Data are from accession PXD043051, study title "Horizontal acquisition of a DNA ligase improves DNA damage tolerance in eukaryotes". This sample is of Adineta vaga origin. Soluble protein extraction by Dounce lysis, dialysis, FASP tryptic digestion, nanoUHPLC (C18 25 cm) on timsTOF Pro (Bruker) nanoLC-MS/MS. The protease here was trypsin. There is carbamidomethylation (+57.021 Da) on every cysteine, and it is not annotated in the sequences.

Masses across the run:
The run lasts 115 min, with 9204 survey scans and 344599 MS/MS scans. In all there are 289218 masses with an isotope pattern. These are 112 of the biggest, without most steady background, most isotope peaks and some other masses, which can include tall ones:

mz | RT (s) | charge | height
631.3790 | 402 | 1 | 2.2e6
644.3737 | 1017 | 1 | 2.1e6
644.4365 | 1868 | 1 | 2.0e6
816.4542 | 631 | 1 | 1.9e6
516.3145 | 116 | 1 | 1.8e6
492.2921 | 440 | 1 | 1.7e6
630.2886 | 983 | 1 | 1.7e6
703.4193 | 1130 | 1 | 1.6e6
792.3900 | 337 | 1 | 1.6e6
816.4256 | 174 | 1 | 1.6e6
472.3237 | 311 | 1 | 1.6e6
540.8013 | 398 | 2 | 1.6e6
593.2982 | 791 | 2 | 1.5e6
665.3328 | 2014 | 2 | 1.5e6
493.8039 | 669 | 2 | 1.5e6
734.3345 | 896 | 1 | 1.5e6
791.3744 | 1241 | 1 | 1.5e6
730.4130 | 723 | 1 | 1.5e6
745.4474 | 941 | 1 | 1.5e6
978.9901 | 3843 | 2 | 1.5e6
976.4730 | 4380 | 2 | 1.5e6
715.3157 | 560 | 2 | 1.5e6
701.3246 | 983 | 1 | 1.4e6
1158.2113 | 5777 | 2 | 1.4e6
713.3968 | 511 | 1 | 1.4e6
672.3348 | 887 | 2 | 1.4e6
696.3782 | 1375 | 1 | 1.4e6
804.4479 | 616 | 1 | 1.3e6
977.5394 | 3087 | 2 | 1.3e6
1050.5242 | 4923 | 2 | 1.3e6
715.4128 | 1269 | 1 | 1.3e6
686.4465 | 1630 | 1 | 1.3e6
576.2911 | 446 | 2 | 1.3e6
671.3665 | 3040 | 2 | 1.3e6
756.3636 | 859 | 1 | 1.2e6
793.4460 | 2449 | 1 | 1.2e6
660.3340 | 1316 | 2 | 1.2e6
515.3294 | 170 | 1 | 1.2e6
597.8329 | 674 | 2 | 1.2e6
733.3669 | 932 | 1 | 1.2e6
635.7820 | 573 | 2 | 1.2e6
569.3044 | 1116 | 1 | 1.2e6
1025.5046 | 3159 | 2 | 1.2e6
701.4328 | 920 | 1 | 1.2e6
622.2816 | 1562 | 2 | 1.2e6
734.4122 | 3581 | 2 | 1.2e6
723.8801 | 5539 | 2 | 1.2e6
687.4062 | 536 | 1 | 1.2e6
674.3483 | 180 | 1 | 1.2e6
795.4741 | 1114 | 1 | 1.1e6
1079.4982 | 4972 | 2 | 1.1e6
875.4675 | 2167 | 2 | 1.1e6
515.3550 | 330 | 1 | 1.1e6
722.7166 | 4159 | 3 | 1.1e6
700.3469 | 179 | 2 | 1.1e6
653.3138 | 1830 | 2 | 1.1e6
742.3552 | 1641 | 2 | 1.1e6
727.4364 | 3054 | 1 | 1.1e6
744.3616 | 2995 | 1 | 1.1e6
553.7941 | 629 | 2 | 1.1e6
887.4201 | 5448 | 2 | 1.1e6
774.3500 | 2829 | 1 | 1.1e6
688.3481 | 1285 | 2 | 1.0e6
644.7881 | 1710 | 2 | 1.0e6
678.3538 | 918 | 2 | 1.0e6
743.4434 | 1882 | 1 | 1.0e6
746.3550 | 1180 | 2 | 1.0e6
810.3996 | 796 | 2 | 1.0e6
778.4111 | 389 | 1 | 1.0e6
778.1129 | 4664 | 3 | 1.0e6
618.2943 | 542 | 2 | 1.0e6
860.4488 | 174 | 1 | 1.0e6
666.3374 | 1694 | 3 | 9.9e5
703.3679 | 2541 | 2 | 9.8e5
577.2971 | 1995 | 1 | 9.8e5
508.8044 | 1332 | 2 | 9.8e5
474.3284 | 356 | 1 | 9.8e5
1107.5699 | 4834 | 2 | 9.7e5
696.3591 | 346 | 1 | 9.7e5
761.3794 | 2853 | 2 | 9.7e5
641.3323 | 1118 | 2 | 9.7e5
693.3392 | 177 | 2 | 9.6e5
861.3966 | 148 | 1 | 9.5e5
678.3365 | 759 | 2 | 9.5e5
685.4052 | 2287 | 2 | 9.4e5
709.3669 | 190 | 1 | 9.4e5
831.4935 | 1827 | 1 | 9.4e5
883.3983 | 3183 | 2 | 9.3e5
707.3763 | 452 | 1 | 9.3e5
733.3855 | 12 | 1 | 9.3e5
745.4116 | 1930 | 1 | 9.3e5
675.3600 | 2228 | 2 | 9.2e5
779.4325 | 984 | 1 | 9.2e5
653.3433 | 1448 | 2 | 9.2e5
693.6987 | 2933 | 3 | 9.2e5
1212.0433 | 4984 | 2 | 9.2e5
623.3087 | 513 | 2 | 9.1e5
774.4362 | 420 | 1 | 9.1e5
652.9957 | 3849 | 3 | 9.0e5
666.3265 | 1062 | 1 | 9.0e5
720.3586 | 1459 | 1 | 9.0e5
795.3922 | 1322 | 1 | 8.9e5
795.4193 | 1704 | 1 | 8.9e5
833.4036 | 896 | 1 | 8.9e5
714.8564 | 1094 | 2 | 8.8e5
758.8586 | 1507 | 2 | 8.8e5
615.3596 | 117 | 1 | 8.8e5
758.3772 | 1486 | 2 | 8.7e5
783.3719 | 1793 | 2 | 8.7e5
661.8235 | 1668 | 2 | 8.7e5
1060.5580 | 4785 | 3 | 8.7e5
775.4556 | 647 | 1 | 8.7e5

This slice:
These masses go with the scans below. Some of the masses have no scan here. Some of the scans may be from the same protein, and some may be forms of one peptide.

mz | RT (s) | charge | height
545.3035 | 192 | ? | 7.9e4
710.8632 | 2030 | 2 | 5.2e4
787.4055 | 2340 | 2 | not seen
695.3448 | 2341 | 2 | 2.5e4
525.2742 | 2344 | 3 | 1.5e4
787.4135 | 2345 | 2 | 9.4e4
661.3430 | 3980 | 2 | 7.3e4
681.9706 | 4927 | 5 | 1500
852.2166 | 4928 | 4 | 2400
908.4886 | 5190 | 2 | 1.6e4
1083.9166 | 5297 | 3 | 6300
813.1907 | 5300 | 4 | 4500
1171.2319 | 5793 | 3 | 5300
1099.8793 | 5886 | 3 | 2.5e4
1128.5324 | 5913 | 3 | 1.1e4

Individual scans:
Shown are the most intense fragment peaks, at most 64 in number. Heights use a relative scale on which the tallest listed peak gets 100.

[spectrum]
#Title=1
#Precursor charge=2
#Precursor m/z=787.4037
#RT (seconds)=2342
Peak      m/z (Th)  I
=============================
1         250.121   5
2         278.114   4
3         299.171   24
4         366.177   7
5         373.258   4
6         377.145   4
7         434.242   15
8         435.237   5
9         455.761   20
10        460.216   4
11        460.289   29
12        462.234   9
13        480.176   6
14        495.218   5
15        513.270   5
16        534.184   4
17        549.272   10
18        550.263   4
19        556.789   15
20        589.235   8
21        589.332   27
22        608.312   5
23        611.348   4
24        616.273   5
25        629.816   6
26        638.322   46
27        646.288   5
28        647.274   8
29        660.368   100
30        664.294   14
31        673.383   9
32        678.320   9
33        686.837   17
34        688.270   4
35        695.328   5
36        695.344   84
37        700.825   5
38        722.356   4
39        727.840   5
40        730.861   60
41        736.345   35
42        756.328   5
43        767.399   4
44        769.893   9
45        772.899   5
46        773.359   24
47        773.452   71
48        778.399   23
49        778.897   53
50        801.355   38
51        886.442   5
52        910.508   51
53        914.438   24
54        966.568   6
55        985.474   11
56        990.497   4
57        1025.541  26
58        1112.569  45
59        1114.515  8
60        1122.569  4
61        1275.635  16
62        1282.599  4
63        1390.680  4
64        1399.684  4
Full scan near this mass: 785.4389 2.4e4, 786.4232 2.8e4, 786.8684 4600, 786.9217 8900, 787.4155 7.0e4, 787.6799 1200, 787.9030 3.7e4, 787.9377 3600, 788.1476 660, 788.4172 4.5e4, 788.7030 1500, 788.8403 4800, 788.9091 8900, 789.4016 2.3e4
Suggested sequence: LANYSDHLAESVVR (99%)
From: Sperm-associated antigen 6 (EDS130_LOCUS35030, A0A815JVJ3, Adineta ricciae)
Fragment annotation:
ion	m/z
y(6)	660.368
y(12)^2+	695.344
y(7)	773.452
y(13)^2+	730.861
p-NH3^2+	778.897
y(8)	910.508
y(11)^2+	638.322
y(10)	1112.569
b(7)	801.355
y(4)	460.289
y(5)	589.332
y(9)	1025.541
b(3)	299.171
b(8)	914.438
a(7)	773.359
p-H2O^2+	778.399
y(8)^2+	455.761
y(12)-NH3^2+	686.837
y(11)	1275.635
y(10)^2+	556.789
a(4)	434.242
b(6)	664.294
b(9)	985.474
b(5)	549.272
b(4)	462.234
b(10)	1114.515
b(6)-NH3	647.274
int(DHL)	366.177
int(NYSD)	480.176
b(6)-H2O	646.288
a(8)	886.442
int(NY-CO)	250.121
y(9)^2+	513.270
y(13)-NH3^2+	722.356
b(13)	1399.684
y(3)	373.258
b(12)-H2O	1282.599
int(NY)	278.114

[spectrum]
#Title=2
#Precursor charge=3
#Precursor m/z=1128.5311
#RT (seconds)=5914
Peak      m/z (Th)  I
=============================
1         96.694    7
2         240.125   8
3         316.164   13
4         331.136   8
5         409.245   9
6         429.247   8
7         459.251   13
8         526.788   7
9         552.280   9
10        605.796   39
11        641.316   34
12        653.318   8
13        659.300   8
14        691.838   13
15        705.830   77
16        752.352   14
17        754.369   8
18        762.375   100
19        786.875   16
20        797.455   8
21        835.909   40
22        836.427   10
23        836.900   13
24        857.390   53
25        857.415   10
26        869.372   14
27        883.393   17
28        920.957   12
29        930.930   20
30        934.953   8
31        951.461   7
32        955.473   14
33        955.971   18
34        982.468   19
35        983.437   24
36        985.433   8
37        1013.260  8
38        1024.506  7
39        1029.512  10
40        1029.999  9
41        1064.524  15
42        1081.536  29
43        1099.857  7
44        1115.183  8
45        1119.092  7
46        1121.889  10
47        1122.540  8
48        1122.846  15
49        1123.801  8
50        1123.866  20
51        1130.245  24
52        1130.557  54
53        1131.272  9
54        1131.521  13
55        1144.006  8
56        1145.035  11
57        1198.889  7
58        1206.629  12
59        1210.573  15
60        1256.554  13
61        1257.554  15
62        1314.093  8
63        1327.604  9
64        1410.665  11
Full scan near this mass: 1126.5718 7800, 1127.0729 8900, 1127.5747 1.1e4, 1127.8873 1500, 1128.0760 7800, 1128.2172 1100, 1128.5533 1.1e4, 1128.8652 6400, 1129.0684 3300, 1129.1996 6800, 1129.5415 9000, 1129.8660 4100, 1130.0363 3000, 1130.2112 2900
Suggested sequence: HSVDLAEMVVEAEIFPAAFACLNDTDEYVK (99%)
From: a variant or close relative of Sperm-associated antigen 6 (EDS130_LOCUS35030, A0A815JVJ3, Adineta ricciae)
Fragment annotation:
ion	m/z
b(14)^2+	762.375
b(13)^2+	705.830
y(15)^2+	857.390
b(15)^2+	835.909
b(11)^2+	605.796
b(12)^2+	641.316
b(10)	1081.536
y(8)	983.437
y(16)^2+	930.930
b(9)	982.468
b(18)^2+ isotope	955.971
b(8)	883.393
p-NH3^3+	1122.846
b(11)	1210.573
y(10) isotope	1257.554
b(20)^2+	1064.524
b(7)	752.352
y(7)	869.372
b(18)^2+	955.473
int(FPA)	316.164
y(10)	1256.554
b(13)	1410.665
y(11)	1327.604
b(5)	552.280
y(3)	409.245
y(5)	653.318
int(IFPA)	429.247
y(6)	754.369
p-H2O^3+	1122.540

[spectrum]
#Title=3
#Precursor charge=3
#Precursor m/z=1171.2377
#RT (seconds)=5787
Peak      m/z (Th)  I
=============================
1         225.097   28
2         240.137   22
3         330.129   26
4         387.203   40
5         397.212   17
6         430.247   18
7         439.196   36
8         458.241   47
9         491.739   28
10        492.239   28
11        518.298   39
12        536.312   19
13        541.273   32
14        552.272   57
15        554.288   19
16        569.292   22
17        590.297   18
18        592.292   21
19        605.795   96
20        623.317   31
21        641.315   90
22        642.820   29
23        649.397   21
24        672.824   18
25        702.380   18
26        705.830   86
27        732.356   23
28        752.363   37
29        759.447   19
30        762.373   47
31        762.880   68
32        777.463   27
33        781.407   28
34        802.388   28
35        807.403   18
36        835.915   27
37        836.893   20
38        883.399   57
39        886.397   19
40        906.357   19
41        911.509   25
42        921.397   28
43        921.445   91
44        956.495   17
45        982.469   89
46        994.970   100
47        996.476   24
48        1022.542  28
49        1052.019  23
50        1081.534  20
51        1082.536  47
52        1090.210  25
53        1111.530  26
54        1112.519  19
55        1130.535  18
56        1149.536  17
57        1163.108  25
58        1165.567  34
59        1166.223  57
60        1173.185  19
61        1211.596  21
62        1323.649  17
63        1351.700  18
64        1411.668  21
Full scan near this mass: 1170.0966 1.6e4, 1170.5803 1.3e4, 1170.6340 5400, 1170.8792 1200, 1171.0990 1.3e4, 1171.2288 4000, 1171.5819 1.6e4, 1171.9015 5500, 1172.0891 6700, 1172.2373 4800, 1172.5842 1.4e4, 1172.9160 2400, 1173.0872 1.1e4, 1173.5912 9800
Compared with scan 2, this peptide measures about 128.12 Da heavier. Shared peaks include scan 2's b(8), b(9), b(10), b(11)^2+, b(12)^2+, b(13)^2+, b(14)^2+ and b(15)^2+. Shifted by that mass, divided by the ion's charge: scan 2's y(15)^2+ to 921.445 (y(16)^2+ here), y(16)^2+ to 994.970 (y(17)^2+ here).
Suggested sequence: HSVDLAEMVVEAEIFPAAFACLNDTDEYVKK (99%)
From: a variant or close relative of Sperm-associated antigen 6 (EDS130_LOCUS35030, A0A815JVJ3, Adineta ricciae)
Fragment annotation:
ion	m/z
y(17)^2+	994.970
b(11)^2+	605.795
y(16)^2+	921.445
b(12)^2+	641.315
b(9)	982.469
b(13)^2+	705.830
b(14)^2+ isotope	762.880
b(8)	883.399
b(5)	552.272
int(PAAFA)	458.241
b(14)^2+	762.373
int(FPAA)	387.203
b(7)	752.363
b(4)	439.196
p-NH3^3+	1165.567
b(10)^2+	541.273
b(6)	623.317
b(2)	225.097
b(9)^2+ isotope	492.239
b(9)^2+	491.739
y(6)	781.407
b(15)^2+	835.915
y(9)	1111.530
int(EAE)	330.129
int(PAA)	240.137
b(10)	1081.534

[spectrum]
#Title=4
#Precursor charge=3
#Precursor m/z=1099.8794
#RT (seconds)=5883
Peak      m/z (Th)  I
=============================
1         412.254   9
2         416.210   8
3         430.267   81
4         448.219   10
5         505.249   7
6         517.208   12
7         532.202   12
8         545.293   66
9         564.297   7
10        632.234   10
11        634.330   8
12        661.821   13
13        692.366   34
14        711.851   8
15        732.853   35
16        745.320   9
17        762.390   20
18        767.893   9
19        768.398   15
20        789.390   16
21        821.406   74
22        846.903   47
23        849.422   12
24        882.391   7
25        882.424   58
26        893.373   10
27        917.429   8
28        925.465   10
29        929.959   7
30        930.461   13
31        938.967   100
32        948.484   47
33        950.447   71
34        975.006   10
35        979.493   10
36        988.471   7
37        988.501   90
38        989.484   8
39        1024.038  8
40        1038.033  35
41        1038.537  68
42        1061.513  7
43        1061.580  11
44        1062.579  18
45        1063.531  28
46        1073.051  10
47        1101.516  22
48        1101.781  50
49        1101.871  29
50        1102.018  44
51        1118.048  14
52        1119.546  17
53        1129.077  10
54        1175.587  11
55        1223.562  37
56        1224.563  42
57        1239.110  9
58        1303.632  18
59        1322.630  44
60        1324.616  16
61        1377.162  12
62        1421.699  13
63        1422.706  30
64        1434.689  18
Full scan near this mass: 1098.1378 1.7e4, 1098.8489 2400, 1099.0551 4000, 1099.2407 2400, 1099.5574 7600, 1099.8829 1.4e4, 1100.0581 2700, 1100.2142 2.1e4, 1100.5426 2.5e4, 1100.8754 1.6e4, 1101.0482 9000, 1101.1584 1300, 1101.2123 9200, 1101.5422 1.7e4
Suggested sequence: HSPQLAQSVIDCGALDALVVCLEEFDPSVK (99%)
From: Sperm-associated antigen 6 (EDS130_LOCUS35030, A0A815JVJ3, Adineta ricciae)
Fragment annotation:
ion	m/z
b(18)^2+	938.967
b(19)^2+	988.501
y(4)	430.267
y(7)	821.406
y(8)	950.447
b(20)^2+ isotope	1038.537
y(5)	545.293
b(17)^2+	882.424
b(16)^2+	846.903
b(9)	948.484
y(11)	1322.630
y(10) isotope	1224.563
y(10)	1223.562
b(14)^2+	732.853
b(20)^2+	1038.033
y(6)	692.366
y(9)	1063.531
b(7)	762.390
b(26)^2+	1434.689
b(24)^2+	1303.632
b(15)^2+	789.390
y(13)^2+ isotope	768.398
b(21)^2+	1118.048
b(18)-H2O^2+ isotope	930.461
y(12)	1421.699
y(11)^2+	661.821
b(25)^2+	1377.162
b(8)	849.422
b(10)	1061.580
b(19)-H2O^2+	979.493
b(23)^2+	1239.110
y(4)-H2O	412.254
y(13)^2+	767.893
b(8)-H2O^2+	416.210
b(6)	634.330
y(19)^2+	1061.513
b(18)-H2O^2+	929.959

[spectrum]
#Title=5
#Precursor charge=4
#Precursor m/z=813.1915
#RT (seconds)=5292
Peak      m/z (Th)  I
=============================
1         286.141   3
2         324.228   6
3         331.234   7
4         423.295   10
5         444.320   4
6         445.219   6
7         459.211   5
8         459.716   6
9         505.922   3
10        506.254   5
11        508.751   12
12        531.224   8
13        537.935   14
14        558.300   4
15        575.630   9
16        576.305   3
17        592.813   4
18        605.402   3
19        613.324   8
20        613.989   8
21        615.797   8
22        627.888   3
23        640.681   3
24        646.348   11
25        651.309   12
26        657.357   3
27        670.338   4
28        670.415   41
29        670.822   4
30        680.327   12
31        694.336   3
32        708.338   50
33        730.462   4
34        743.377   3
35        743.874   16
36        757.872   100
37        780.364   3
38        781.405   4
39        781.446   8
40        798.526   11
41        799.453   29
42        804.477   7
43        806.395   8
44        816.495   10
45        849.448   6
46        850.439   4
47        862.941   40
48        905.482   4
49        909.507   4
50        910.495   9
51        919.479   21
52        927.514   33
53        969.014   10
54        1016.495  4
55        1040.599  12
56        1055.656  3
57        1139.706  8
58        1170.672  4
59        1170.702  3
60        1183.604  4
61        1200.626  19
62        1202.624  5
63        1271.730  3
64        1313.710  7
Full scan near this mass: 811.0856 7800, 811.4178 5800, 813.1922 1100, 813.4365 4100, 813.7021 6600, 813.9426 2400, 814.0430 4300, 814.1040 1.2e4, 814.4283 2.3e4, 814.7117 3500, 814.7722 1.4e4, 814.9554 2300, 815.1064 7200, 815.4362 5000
Suggested sequence: HNAELSQHVVDAGGVPLLVLCLQEPEIALK (99%)
From: Sperm-associated antigen 6 (EDS130_LOCUS35030, A0A815JVJ3, Adineta ricciae)
Fragment annotation:
ion	m/z
b(15)^2+	757.872
b(14)^2+	708.338
y(6)	670.415
b(17)^2+	862.941
y(8)	927.514
y(7)	799.453
b(18)^2+	919.479
y(10)	1200.626
b(16)^3+	537.935
y(9)	1040.599
b(12)^2+	651.309
b(9)^2+	508.751
b(19)^3+	646.348
int(VPLL)	423.295
b(19)^2+	969.014
y(8)-NH3	910.495
b(17)^3+	575.630
b(18)^3+	613.324
b(11)^2+	615.797
int(CLQE)	531.224
y(7)-H2O	781.446
b(16)^2+	806.395
y(11)	1313.710
y(3)	331.234
int(PLL)	324.228
b(8)^2+ isotope	459.716
b(8)^2+	459.211
y(8)-H2O	909.507
b(13)-H2O^2+	670.822
y(10)-NH3	1183.604
b(9)	1016.495
y(4)	444.320
y(11)^2+	657.357
int(VDA)	286.141
b(7)	780.364

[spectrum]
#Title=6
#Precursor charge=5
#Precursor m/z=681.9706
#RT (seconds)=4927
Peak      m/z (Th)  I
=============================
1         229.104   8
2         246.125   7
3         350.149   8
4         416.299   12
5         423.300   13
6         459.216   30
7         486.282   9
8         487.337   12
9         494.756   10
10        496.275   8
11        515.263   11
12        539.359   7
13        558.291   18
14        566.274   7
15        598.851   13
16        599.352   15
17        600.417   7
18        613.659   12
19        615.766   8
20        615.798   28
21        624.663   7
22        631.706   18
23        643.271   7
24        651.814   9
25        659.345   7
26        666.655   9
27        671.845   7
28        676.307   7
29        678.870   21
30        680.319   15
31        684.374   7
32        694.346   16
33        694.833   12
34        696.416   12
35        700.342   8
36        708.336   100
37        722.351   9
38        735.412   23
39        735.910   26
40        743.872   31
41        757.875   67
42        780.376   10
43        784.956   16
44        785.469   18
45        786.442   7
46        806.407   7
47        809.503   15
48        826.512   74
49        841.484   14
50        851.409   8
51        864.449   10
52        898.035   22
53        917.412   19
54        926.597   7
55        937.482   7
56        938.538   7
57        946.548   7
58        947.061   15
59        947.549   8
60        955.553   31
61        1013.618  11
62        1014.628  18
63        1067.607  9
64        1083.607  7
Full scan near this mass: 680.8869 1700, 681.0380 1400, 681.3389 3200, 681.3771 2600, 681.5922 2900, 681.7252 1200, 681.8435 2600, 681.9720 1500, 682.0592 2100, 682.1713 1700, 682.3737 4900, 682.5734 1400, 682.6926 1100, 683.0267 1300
Relative to scan 5, this peptide measures about 156.08 Da heavier. The peaks in common include that scan's b(7), b(8)^2+, b(11)^2+, b(14)^2+, b(15)^2+ and b(16)^2+. Shifted by that mass, divided by the ion's charge: scan 5's y(6) to 826.512 (y(7) here), y(7) to 955.553 (y(8) here), y(8) to 1083.607 (y(9) here), y(11)^2+ to 735.412 (y(12)^2+ here).
Suggested sequence: HNAELSQHVVDAGGVPLLVLCLQEPEIALKR (99%)
From: Sperm-associated antigen 6 (EDS130_LOCUS35030, A0A815JVJ3, Adineta ricciae)
Fragment annotation:
ion	m/z
b(14)^2+	708.336
y(7)	826.512
b(15)^2+	757.875
y(8)	955.553
b(8)^2+	459.216
b(11)^2+	615.798
y(12)^2+ isotope	735.910
y(12)^2+	735.412
y(15)^2+	898.035
y(11)^2+	678.870
b(8)	917.412
b(10)^2+	558.291
y(13)^2+	784.956
y(7)-NH3	809.503
y(10)^2+ isotope	599.352
y(14)^2+	841.484
int(VPLL)	423.300
y(10)^2+	598.851
int(PLLVLC)	696.416
y(4)	487.337
y(3)	416.299
int(LCLQ)	515.263
b(7)	780.376
y(16)^2+	946.548
y(9)	1083.607
y(5)	600.417
b(16)^2+	806.407
y(8)-NH3	938.538

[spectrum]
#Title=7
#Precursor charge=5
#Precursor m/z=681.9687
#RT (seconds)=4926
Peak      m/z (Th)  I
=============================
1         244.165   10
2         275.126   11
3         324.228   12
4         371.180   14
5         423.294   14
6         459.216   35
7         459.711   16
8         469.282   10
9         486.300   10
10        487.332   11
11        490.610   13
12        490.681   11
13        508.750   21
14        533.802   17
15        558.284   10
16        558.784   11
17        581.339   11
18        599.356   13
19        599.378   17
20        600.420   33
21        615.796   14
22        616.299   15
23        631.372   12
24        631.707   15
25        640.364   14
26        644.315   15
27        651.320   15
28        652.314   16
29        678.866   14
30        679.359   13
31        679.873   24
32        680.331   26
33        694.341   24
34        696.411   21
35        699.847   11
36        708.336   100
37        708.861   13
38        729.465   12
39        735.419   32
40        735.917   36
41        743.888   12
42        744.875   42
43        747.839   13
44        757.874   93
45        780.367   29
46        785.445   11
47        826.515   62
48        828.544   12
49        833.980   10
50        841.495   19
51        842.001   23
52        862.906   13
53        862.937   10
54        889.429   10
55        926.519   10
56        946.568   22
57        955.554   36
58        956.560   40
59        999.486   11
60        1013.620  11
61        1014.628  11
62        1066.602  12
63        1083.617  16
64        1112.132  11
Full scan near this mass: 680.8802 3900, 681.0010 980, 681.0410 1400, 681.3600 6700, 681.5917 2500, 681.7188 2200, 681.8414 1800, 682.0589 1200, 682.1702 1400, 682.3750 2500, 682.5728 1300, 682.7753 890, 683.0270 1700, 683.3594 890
Same precursor as scan 6 and at about the same time. The peaks in common include that scan's y(5), y(7), y(8), y(9), y(11)^2+, y(12)^2+, y(14)^2+ and y(16)^2+.
Suggested sequence: HNAELSQHVVDAGGVPLLVLCLQEPEIALKR (99%)
From: Sperm-associated antigen 6 (EDS130_LOCUS35030, A0A815JVJ3, Adineta ricciae)
Fragment annotation:
ion	m/z
b(14)^2+	708.336
b(15)^2+	757.874
y(7)	826.515
y(8) isotope	956.560
y(12)^2+ isotope	735.917
y(8)	955.554
b(8)^2+	459.216
y(5)	600.420
y(12)^2+	735.419
b(7)	780.367
y(14)^2+ isotope	842.001
y(16)^2+	946.568
b(9)^2+	508.750
int(PLLVLC)	696.411
y(14)^2+	841.495
y(9)-NH3^2+	533.802
b(6)	652.314
y(9)	1083.617
y(16)^3+ isotope	631.707
b(11)^2+ isotope	616.299
b(12)^2+	651.320
b(11)^2+	615.796
y(11)^2+	678.866
y(12)^3+	490.610
y(9)-NH3	1066.602
int(PLL)	324.228
y(6)	729.465
y(16)^3+	631.372
b(10)^2+ isotope	558.784
y(4)	487.332
y(8)-H2O^2+	469.282
b(10)^2+	558.284
b(17)^2+	862.937

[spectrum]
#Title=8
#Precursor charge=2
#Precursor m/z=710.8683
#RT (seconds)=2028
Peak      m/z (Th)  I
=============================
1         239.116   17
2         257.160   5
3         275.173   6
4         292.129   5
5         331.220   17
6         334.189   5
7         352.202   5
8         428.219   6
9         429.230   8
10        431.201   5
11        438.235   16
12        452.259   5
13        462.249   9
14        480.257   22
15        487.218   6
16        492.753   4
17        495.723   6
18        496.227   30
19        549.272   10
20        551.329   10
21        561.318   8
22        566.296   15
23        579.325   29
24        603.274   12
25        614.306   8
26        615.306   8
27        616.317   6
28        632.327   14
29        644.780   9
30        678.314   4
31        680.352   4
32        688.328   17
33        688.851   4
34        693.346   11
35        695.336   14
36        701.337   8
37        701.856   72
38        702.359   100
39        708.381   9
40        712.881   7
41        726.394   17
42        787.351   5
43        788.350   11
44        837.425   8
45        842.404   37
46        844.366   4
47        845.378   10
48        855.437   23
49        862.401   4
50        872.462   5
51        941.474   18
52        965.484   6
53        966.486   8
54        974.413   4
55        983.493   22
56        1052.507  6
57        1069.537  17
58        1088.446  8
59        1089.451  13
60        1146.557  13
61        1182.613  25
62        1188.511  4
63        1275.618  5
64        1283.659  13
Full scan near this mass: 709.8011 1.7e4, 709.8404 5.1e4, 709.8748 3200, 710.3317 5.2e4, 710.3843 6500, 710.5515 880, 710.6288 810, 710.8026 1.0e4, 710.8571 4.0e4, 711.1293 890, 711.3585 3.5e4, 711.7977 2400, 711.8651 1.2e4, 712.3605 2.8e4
Suggested sequence: HTLQVFEQYQK (99%)
From: Sperm-associated antigen 6 (EDS130_LOCUS35030, A0A815JVJ3, Adineta ricciae)
Fragment annotation:
ion	m/z
p-NH3^2+	702.359
p-H2O^2+	701.856
y(6)	842.404
b(5)	579.325
y(9)	1182.613
b(7)	855.437
b(8)	983.493
b(4)	480.257
y(7)	941.474
b(6)	726.394
y(8)	1069.537
b(2)	239.116
y(3)	438.235
y(4)	566.296
y(5)	695.336
b(9)	1146.557
y(10)	1283.659
y(4)-NH3	549.272
a(5)	551.329
b(4)-H2O	462.249
b(6)-H2O	708.381
b(5)-H2O	561.318
b(7)-H2O	837.425
y(2)	275.173
b(7)^2+	428.219
y(8)-NH3	1052.507
b(8)-H2O	965.484
y(2)-H2O	257.160
b(3)	352.202
int(QY)	292.129
a(4)	452.259
b(3)-H2O	334.189
y(5)-NH3	678.314

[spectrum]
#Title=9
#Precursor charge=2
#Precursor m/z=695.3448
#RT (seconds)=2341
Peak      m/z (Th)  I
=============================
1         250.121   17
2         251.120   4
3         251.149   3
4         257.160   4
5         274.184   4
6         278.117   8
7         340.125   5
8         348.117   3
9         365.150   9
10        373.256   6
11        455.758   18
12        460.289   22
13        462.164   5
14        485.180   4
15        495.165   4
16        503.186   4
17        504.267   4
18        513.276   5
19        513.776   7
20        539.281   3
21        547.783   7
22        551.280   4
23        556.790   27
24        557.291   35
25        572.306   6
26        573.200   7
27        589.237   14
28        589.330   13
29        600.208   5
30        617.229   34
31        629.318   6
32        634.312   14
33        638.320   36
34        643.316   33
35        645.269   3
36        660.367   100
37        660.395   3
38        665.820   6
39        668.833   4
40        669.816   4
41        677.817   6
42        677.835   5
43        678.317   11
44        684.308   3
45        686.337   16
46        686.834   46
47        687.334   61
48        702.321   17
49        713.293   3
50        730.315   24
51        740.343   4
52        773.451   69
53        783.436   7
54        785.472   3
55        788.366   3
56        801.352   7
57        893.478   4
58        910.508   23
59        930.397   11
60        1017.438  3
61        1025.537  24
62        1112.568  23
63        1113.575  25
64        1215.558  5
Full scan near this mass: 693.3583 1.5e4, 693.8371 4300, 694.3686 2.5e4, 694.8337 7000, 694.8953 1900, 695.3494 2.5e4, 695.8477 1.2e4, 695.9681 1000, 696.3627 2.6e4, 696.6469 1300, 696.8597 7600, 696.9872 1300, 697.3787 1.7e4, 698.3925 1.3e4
Compared with scan 1, the neutral mass is about 184.12 Da lighter. The peaks in common include scan 1's y(7), y(8), y(8)^2+, y(9), y(9)^2+, y(10), y(10)^2+ and y(11)^2+. Shifted by that mass: scan 1's b(4) to 278.117 (b(2) here), b(5) to 365.150 (b(3) here), b(7) to 617.229 (b(5) here), b(8) to 730.315 (b(6) here), b(9) to 801.352 (b(7) here).
Suggested sequence: NYSDHLAESVVR (99%)
From: Sperm-associated antigen 6 (EDS130_LOCUS35030, A0A815JVJ3, Adineta ricciae)
Fragment annotation:
ion	m/z
y(6)	660.367
y(7)	773.451
p-NH3^2+ isotope	687.334
p-NH3^2+	686.834
y(11)^2+	638.320
y(10)^2+ isotope	557.291
b(5)	617.229
y(10)^2+	556.790
y(10) isotope	1113.575
b(6)	730.315
y(9)	1025.537
y(8)	910.508
y(10)	1112.568
y(4)	460.289
y(8)^2+	455.758
a(6)	702.321
a(2)	250.121
p-H2O^2+	686.337
a(5)	589.237
y(5)	589.330
b(8)	930.397
b(3)	365.150
b(2)	278.117
b(7)	801.352
y(10)-H2O^2+	547.783
y(11)-H2O^2+	629.318
y(3)	373.256
y(5)-NH3	572.306
b(5)-NH3	600.208
b(4)-H2O	462.164
y(9)^2+	513.276
int(SDH)	340.125
b(11)	1215.558
y(2)	274.184
int(YSDH)	503.186
y(2)-NH3	257.160
y(8)-NH3	893.478
y(9)-H2O^2+	504.267
b(3)-NH3	348.117
b(9)	1017.438
int(HL)	251.149
b(6)-NH3	713.293

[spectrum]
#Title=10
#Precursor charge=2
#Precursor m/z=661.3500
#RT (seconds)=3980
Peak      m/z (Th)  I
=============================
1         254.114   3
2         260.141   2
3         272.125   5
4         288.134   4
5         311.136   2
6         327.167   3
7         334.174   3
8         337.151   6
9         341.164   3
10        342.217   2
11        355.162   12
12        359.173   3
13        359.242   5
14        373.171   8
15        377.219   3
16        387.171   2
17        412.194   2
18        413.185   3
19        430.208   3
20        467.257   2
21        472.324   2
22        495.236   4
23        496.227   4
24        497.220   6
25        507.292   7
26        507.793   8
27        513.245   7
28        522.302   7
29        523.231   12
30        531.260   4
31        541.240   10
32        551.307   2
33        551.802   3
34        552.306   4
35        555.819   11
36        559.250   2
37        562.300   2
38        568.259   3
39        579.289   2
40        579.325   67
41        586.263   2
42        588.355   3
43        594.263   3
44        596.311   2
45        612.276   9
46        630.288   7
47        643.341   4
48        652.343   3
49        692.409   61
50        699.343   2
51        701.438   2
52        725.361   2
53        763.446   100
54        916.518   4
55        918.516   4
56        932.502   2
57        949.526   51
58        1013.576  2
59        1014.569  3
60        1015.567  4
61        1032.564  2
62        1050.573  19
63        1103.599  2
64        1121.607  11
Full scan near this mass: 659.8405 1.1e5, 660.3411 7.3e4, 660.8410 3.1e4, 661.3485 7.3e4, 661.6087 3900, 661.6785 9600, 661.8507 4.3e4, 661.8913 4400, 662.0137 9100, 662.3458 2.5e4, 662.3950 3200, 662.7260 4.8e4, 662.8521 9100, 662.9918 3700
Suggested sequence: EAATWALGYIAR (99%)
From: Sperm-associated antigen 6 (EDS130_LOCUS35030, A0A815JVJ3, Adineta ricciae)
Fragment annotation:
ion	m/z
y(7)	763.446
y(5)	579.325
y(6)	692.409
y(8)	949.526
y(9)	1050.573
b(4)-H2O	355.162
y(10)	1121.607
b(5)-H2O	541.240
b(6)-H2O	612.276
b(4)	373.171
y(4)	522.302
b(6)	630.288
b(3)	272.125
y(3)	359.242
y(10)-H2O^2+	552.306
a(5)	531.260
int(TW)	288.134
int(ATW)	359.173
int(ATW-H2O)	341.164
p-H2O^2+	652.343
int(AATW)	430.208
b(3)-H2O	254.114
int(LGY)	334.174
b(5)	559.250
b(7)-H2O	725.361
y(10)-H2O	1103.599
int(TW-CO)	260.141
y(5)-NH3	562.300
y(8)-NH3	932.502
y(3)-NH3	342.217
y(9)-H2O	1032.564

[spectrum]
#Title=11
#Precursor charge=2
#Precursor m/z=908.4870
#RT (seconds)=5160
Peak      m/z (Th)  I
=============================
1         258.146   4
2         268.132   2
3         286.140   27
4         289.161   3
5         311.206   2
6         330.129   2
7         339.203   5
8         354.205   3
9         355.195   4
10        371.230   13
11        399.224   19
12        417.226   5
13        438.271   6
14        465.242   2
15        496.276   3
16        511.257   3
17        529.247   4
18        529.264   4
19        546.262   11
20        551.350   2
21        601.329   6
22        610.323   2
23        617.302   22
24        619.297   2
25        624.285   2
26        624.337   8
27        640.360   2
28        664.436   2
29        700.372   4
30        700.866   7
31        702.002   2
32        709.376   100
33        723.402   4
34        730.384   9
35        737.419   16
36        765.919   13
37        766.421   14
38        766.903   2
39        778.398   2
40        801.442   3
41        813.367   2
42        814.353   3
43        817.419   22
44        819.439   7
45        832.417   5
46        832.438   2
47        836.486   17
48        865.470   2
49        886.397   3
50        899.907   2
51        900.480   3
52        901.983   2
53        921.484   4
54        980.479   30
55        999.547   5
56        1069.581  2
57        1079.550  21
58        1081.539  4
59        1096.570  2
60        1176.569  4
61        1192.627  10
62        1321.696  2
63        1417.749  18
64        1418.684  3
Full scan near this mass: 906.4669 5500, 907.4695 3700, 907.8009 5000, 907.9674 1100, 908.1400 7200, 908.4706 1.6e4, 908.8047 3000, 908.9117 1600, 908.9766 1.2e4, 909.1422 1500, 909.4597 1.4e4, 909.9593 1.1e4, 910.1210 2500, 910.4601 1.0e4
Suggested sequence: GDILPQLVYSLAEQNR (99%)
From: Sperm-associated antigen 6 (EDS130_LOCUS35030, A0A815JVJ3, Adineta ricciae)
Fragment annotation:
ion	m/z
y(12)^2+	709.376
y(8)	980.479
b(3)	286.140
y(5)	617.302
y(7)	817.419
y(9)	1079.550
b(4)	399.224
y(12)	1417.749
b(8)	836.486
b(7)	737.419
y(13)^2+ isotope	766.421
y(13)^2+	765.919
a(4)	371.230
y(4)	546.262
y(10)	1192.627
y(6)	730.384
b(6)	624.337
y(12)-NH3^2+	700.866
int(PQLV)	438.271
y(3)	417.226
int(LPQ)	339.203
b(9)	999.547
a(3)	258.146
y(12)-H2O^2+	700.372
y(2)	289.161
b(5)	496.276
b(3)-H2O	268.132

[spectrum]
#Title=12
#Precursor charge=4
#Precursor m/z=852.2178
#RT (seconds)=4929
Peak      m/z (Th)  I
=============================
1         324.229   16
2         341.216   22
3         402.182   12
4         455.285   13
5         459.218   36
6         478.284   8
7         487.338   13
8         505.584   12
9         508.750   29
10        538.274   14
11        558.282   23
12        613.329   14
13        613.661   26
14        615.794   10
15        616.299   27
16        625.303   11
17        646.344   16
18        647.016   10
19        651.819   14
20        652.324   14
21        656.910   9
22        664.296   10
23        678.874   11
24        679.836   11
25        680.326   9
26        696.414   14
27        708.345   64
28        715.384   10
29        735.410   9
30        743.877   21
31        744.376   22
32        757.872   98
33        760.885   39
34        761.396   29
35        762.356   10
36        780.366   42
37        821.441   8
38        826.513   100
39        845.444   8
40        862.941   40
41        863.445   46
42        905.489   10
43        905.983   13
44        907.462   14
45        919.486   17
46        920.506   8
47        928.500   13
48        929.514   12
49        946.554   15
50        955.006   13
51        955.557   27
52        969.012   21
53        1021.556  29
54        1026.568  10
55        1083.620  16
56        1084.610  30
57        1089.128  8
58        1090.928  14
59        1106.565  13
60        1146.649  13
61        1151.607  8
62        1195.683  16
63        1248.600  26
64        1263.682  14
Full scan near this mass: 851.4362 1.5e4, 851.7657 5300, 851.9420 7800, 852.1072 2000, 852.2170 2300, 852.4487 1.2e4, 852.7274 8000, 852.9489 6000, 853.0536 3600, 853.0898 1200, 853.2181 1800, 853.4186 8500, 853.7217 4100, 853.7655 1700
The same neutral mass as scan 6, in a different charge state and at about the same time. Recurring here: scan 6's b(15)^2+, y(4), y(7), y(8), y(9), y(11)^2+, y(12)^2+ and y(16)^2+.
Suggested sequence: HNAELSQHVVDAGGVPLLVLCLQEPEIALKR (99%)
From: Sperm-associated antigen 6 (EDS130_LOCUS35030, A0A815JVJ3, Adineta ricciae)
Fragment annotation:
ion	m/z
y(7)	826.513
b(15)^2+	757.872
b(14)^2+	708.345
b(17)^2+ isotope	863.445
b(7)	780.366
b(17)^2+	862.941
b(8)^2+	459.218
b(9)^2+	508.750
y(8)	955.557
b(18)^3+ isotope	613.661
b(10)^2+	558.282
b(19)^2+	969.012
b(18)^2+	919.486
b(19)^3+	646.344
y(22)^2+	1195.683
y(9)	1083.620
int(PLL)	324.229
y(16)^2+	946.554
int(PLLVLC)	696.414
b(18)^3+	613.329
y(4)	487.338
int(CLQ)	402.182
b(15)^3+	505.584
b(13)^2+	679.836
y(11)^2+	678.874
b(7)-H2O	762.356
b(11)^2+	615.794
y(12)^2+	735.410
y(8)^2+	478.284

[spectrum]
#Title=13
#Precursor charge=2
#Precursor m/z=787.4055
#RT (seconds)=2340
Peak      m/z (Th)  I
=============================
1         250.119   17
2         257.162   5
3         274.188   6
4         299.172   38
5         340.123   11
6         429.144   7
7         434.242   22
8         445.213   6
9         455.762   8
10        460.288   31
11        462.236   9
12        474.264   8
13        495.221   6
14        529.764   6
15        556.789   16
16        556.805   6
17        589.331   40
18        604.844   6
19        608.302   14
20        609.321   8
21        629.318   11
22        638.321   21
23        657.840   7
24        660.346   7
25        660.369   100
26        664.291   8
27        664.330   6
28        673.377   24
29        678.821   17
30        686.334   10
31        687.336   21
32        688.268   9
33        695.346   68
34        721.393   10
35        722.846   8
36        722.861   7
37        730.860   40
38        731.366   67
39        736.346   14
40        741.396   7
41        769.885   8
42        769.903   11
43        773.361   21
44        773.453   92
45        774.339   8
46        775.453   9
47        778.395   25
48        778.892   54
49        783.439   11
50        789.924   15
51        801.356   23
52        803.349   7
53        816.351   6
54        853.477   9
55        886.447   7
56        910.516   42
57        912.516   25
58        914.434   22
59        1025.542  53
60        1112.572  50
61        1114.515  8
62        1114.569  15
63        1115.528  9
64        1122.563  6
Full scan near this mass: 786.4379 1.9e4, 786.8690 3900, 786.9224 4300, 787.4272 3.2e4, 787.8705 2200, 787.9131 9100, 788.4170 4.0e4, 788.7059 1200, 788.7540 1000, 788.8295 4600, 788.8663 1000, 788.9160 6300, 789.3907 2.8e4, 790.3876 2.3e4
Same precursor as scan 1 and at about the same time. Shared peaks include that scan's y(8), y(8)^2+, y(9), y(10), y(10)^2+, y(11)^2+, y(12)^2+ and y(13)^2+.
Suggested sequence: LANYSDHLAESVVR (99%)
From: Sperm-associated antigen 6 (EDS130_LOCUS35030, A0A815JVJ3, Adineta ricciae)
Fragment annotation:
ion	m/z
y(6)	660.369
y(7)	773.453
y(12)^2+	695.346
y(13)^2+ isotope	731.366
p-NH3^2+	778.892
y(9)	1025.542
y(10)	1112.572
y(8)	910.516
y(5)	589.331
y(13)^2+	730.860
b(3)	299.172
y(4)	460.288
p-H2O^2+	778.395
b(7)	801.356
a(4)	434.242
b(8)	914.434
a(7)	773.361
y(11)^2+	638.321
y(10)^2+	556.789
y(11)-H2O^2+	629.318
y(12)-H2O^2+	686.334
b(4)	462.236
b(10) isotope	1115.528
b(6)	664.291
y(8)^2+	455.762
b(10)	1114.515
a(8)	886.447
y(2)	274.188
b(4)-NH3	445.213
y(2)-NH3	257.162

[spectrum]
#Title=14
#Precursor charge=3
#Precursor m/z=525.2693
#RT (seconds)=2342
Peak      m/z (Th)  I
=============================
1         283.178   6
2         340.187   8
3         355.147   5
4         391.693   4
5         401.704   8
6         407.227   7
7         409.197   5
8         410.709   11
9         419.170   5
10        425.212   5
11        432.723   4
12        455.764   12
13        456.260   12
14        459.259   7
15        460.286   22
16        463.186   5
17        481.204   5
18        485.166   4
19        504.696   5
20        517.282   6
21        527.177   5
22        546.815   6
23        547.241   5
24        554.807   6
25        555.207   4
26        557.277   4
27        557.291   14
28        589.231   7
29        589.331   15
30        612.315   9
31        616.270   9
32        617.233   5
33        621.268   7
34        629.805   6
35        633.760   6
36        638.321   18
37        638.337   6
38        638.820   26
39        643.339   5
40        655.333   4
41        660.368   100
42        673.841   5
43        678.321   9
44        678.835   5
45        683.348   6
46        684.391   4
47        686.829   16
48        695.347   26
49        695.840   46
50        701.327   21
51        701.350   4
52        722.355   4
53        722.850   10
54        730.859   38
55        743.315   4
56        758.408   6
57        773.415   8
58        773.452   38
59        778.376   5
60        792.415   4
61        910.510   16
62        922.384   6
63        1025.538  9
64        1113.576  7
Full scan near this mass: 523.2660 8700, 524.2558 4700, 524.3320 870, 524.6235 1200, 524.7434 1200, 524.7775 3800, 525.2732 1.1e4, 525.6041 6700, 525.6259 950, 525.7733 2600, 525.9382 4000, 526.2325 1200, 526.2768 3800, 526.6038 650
Same neutral mass as scan 1, at another charge and at about the same time. Shared peaks include that scan's y(6), y(7), y(8), y(8)^2+, y(9), y(11)^2+, y(12)^2+ and y(13)^2+.
Suggested sequence: LANYSDHLAESVVR (99%)
From: Sperm-associated antigen 6 (EDS130_LOCUS35030, A0A815JVJ3, Adineta ricciae)
Fragment annotation:
ion	m/z
y(6)	660.368
y(7)	773.452
y(13)^2+	730.859
y(11)^2+ isotope	638.820
y(12)^2+	695.347
y(4)	460.286
y(11)^2+	638.321
y(12)-NH3^2+	686.829
y(8)	910.510
y(5)	589.331
y(8)^2+	455.764
y(9)	1025.538
y(11)-NH3^2+	629.805
y(6)-NH3	643.339

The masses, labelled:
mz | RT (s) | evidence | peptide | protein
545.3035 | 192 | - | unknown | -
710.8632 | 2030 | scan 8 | HTLQVFEQYQK | Sperm-associated antigen 6 (A0A815JVJ3)
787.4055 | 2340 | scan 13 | LANYSDHLAESVVR | Sperm-associated antigen 6 (A0A815JVJ3)
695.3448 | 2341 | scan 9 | NYSDHLAESVVR | Sperm-associated antigen 6 (A0A815JVJ3)
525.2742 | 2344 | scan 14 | LANYSDHLAESVVR | Sperm-associated antigen 6 (A0A815JVJ3)
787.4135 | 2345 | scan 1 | LANYSDHLAESVVR | Sperm-associated antigen 6 (A0A815JVJ3)
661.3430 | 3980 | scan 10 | EAATWALGYIAR | Sperm-associated antigen 6 (A0A815JVJ3)
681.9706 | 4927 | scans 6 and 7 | HNAELSQHVVDAGGVPLLVLCLQEPEIALKR | Sperm-associated antigen 6 (A0A815JVJ3)
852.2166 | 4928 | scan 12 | HNAELSQHVVDAGGVPLLVLCLQEPEIALKR | Sperm-associated antigen 6 (A0A815JVJ3)
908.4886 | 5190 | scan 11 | GDILPQLVYSLAEQNR | Sperm-associated antigen 6 (A0A815JVJ3)
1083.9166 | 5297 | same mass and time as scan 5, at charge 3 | HNAELSQHVVDAGGVPLLVLCLQEPEIALK | Sperm-associated antigen 6 (A0A815JVJ3)
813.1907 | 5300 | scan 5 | HNAELSQHVVDAGGVPLLVLCLQEPEIALK | Sperm-associated antigen 6 (A0A815JVJ3)
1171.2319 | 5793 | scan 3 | HSVDLAEMVVEAEIFPAAFACLNDTDEYVKK | a variant or close relative of Sperm-associated antigen 6 (A0A815JVJ3)
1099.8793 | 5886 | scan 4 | HSPQLAQSVIDCGALDALVVCLEEFDPSVK | Sperm-associated antigen 6 (A0A815JVJ3)
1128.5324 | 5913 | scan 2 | HSVDLAEMVVEAEIFPAAFACLNDTDEYVK | a variant or close relative of Sperm-associated antigen 6 (A0A815JVJ3)

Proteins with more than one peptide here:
- Scans 1, 2, 3, 4, 5, 6, 7, 8, 9, 10, 11, 12, 13 and 14: 10 peptides of Sperm-associated antigen 6 (EDS130_LOCUS35030, A0A815JVJ3, Adineta ricciae) or of its close relatives.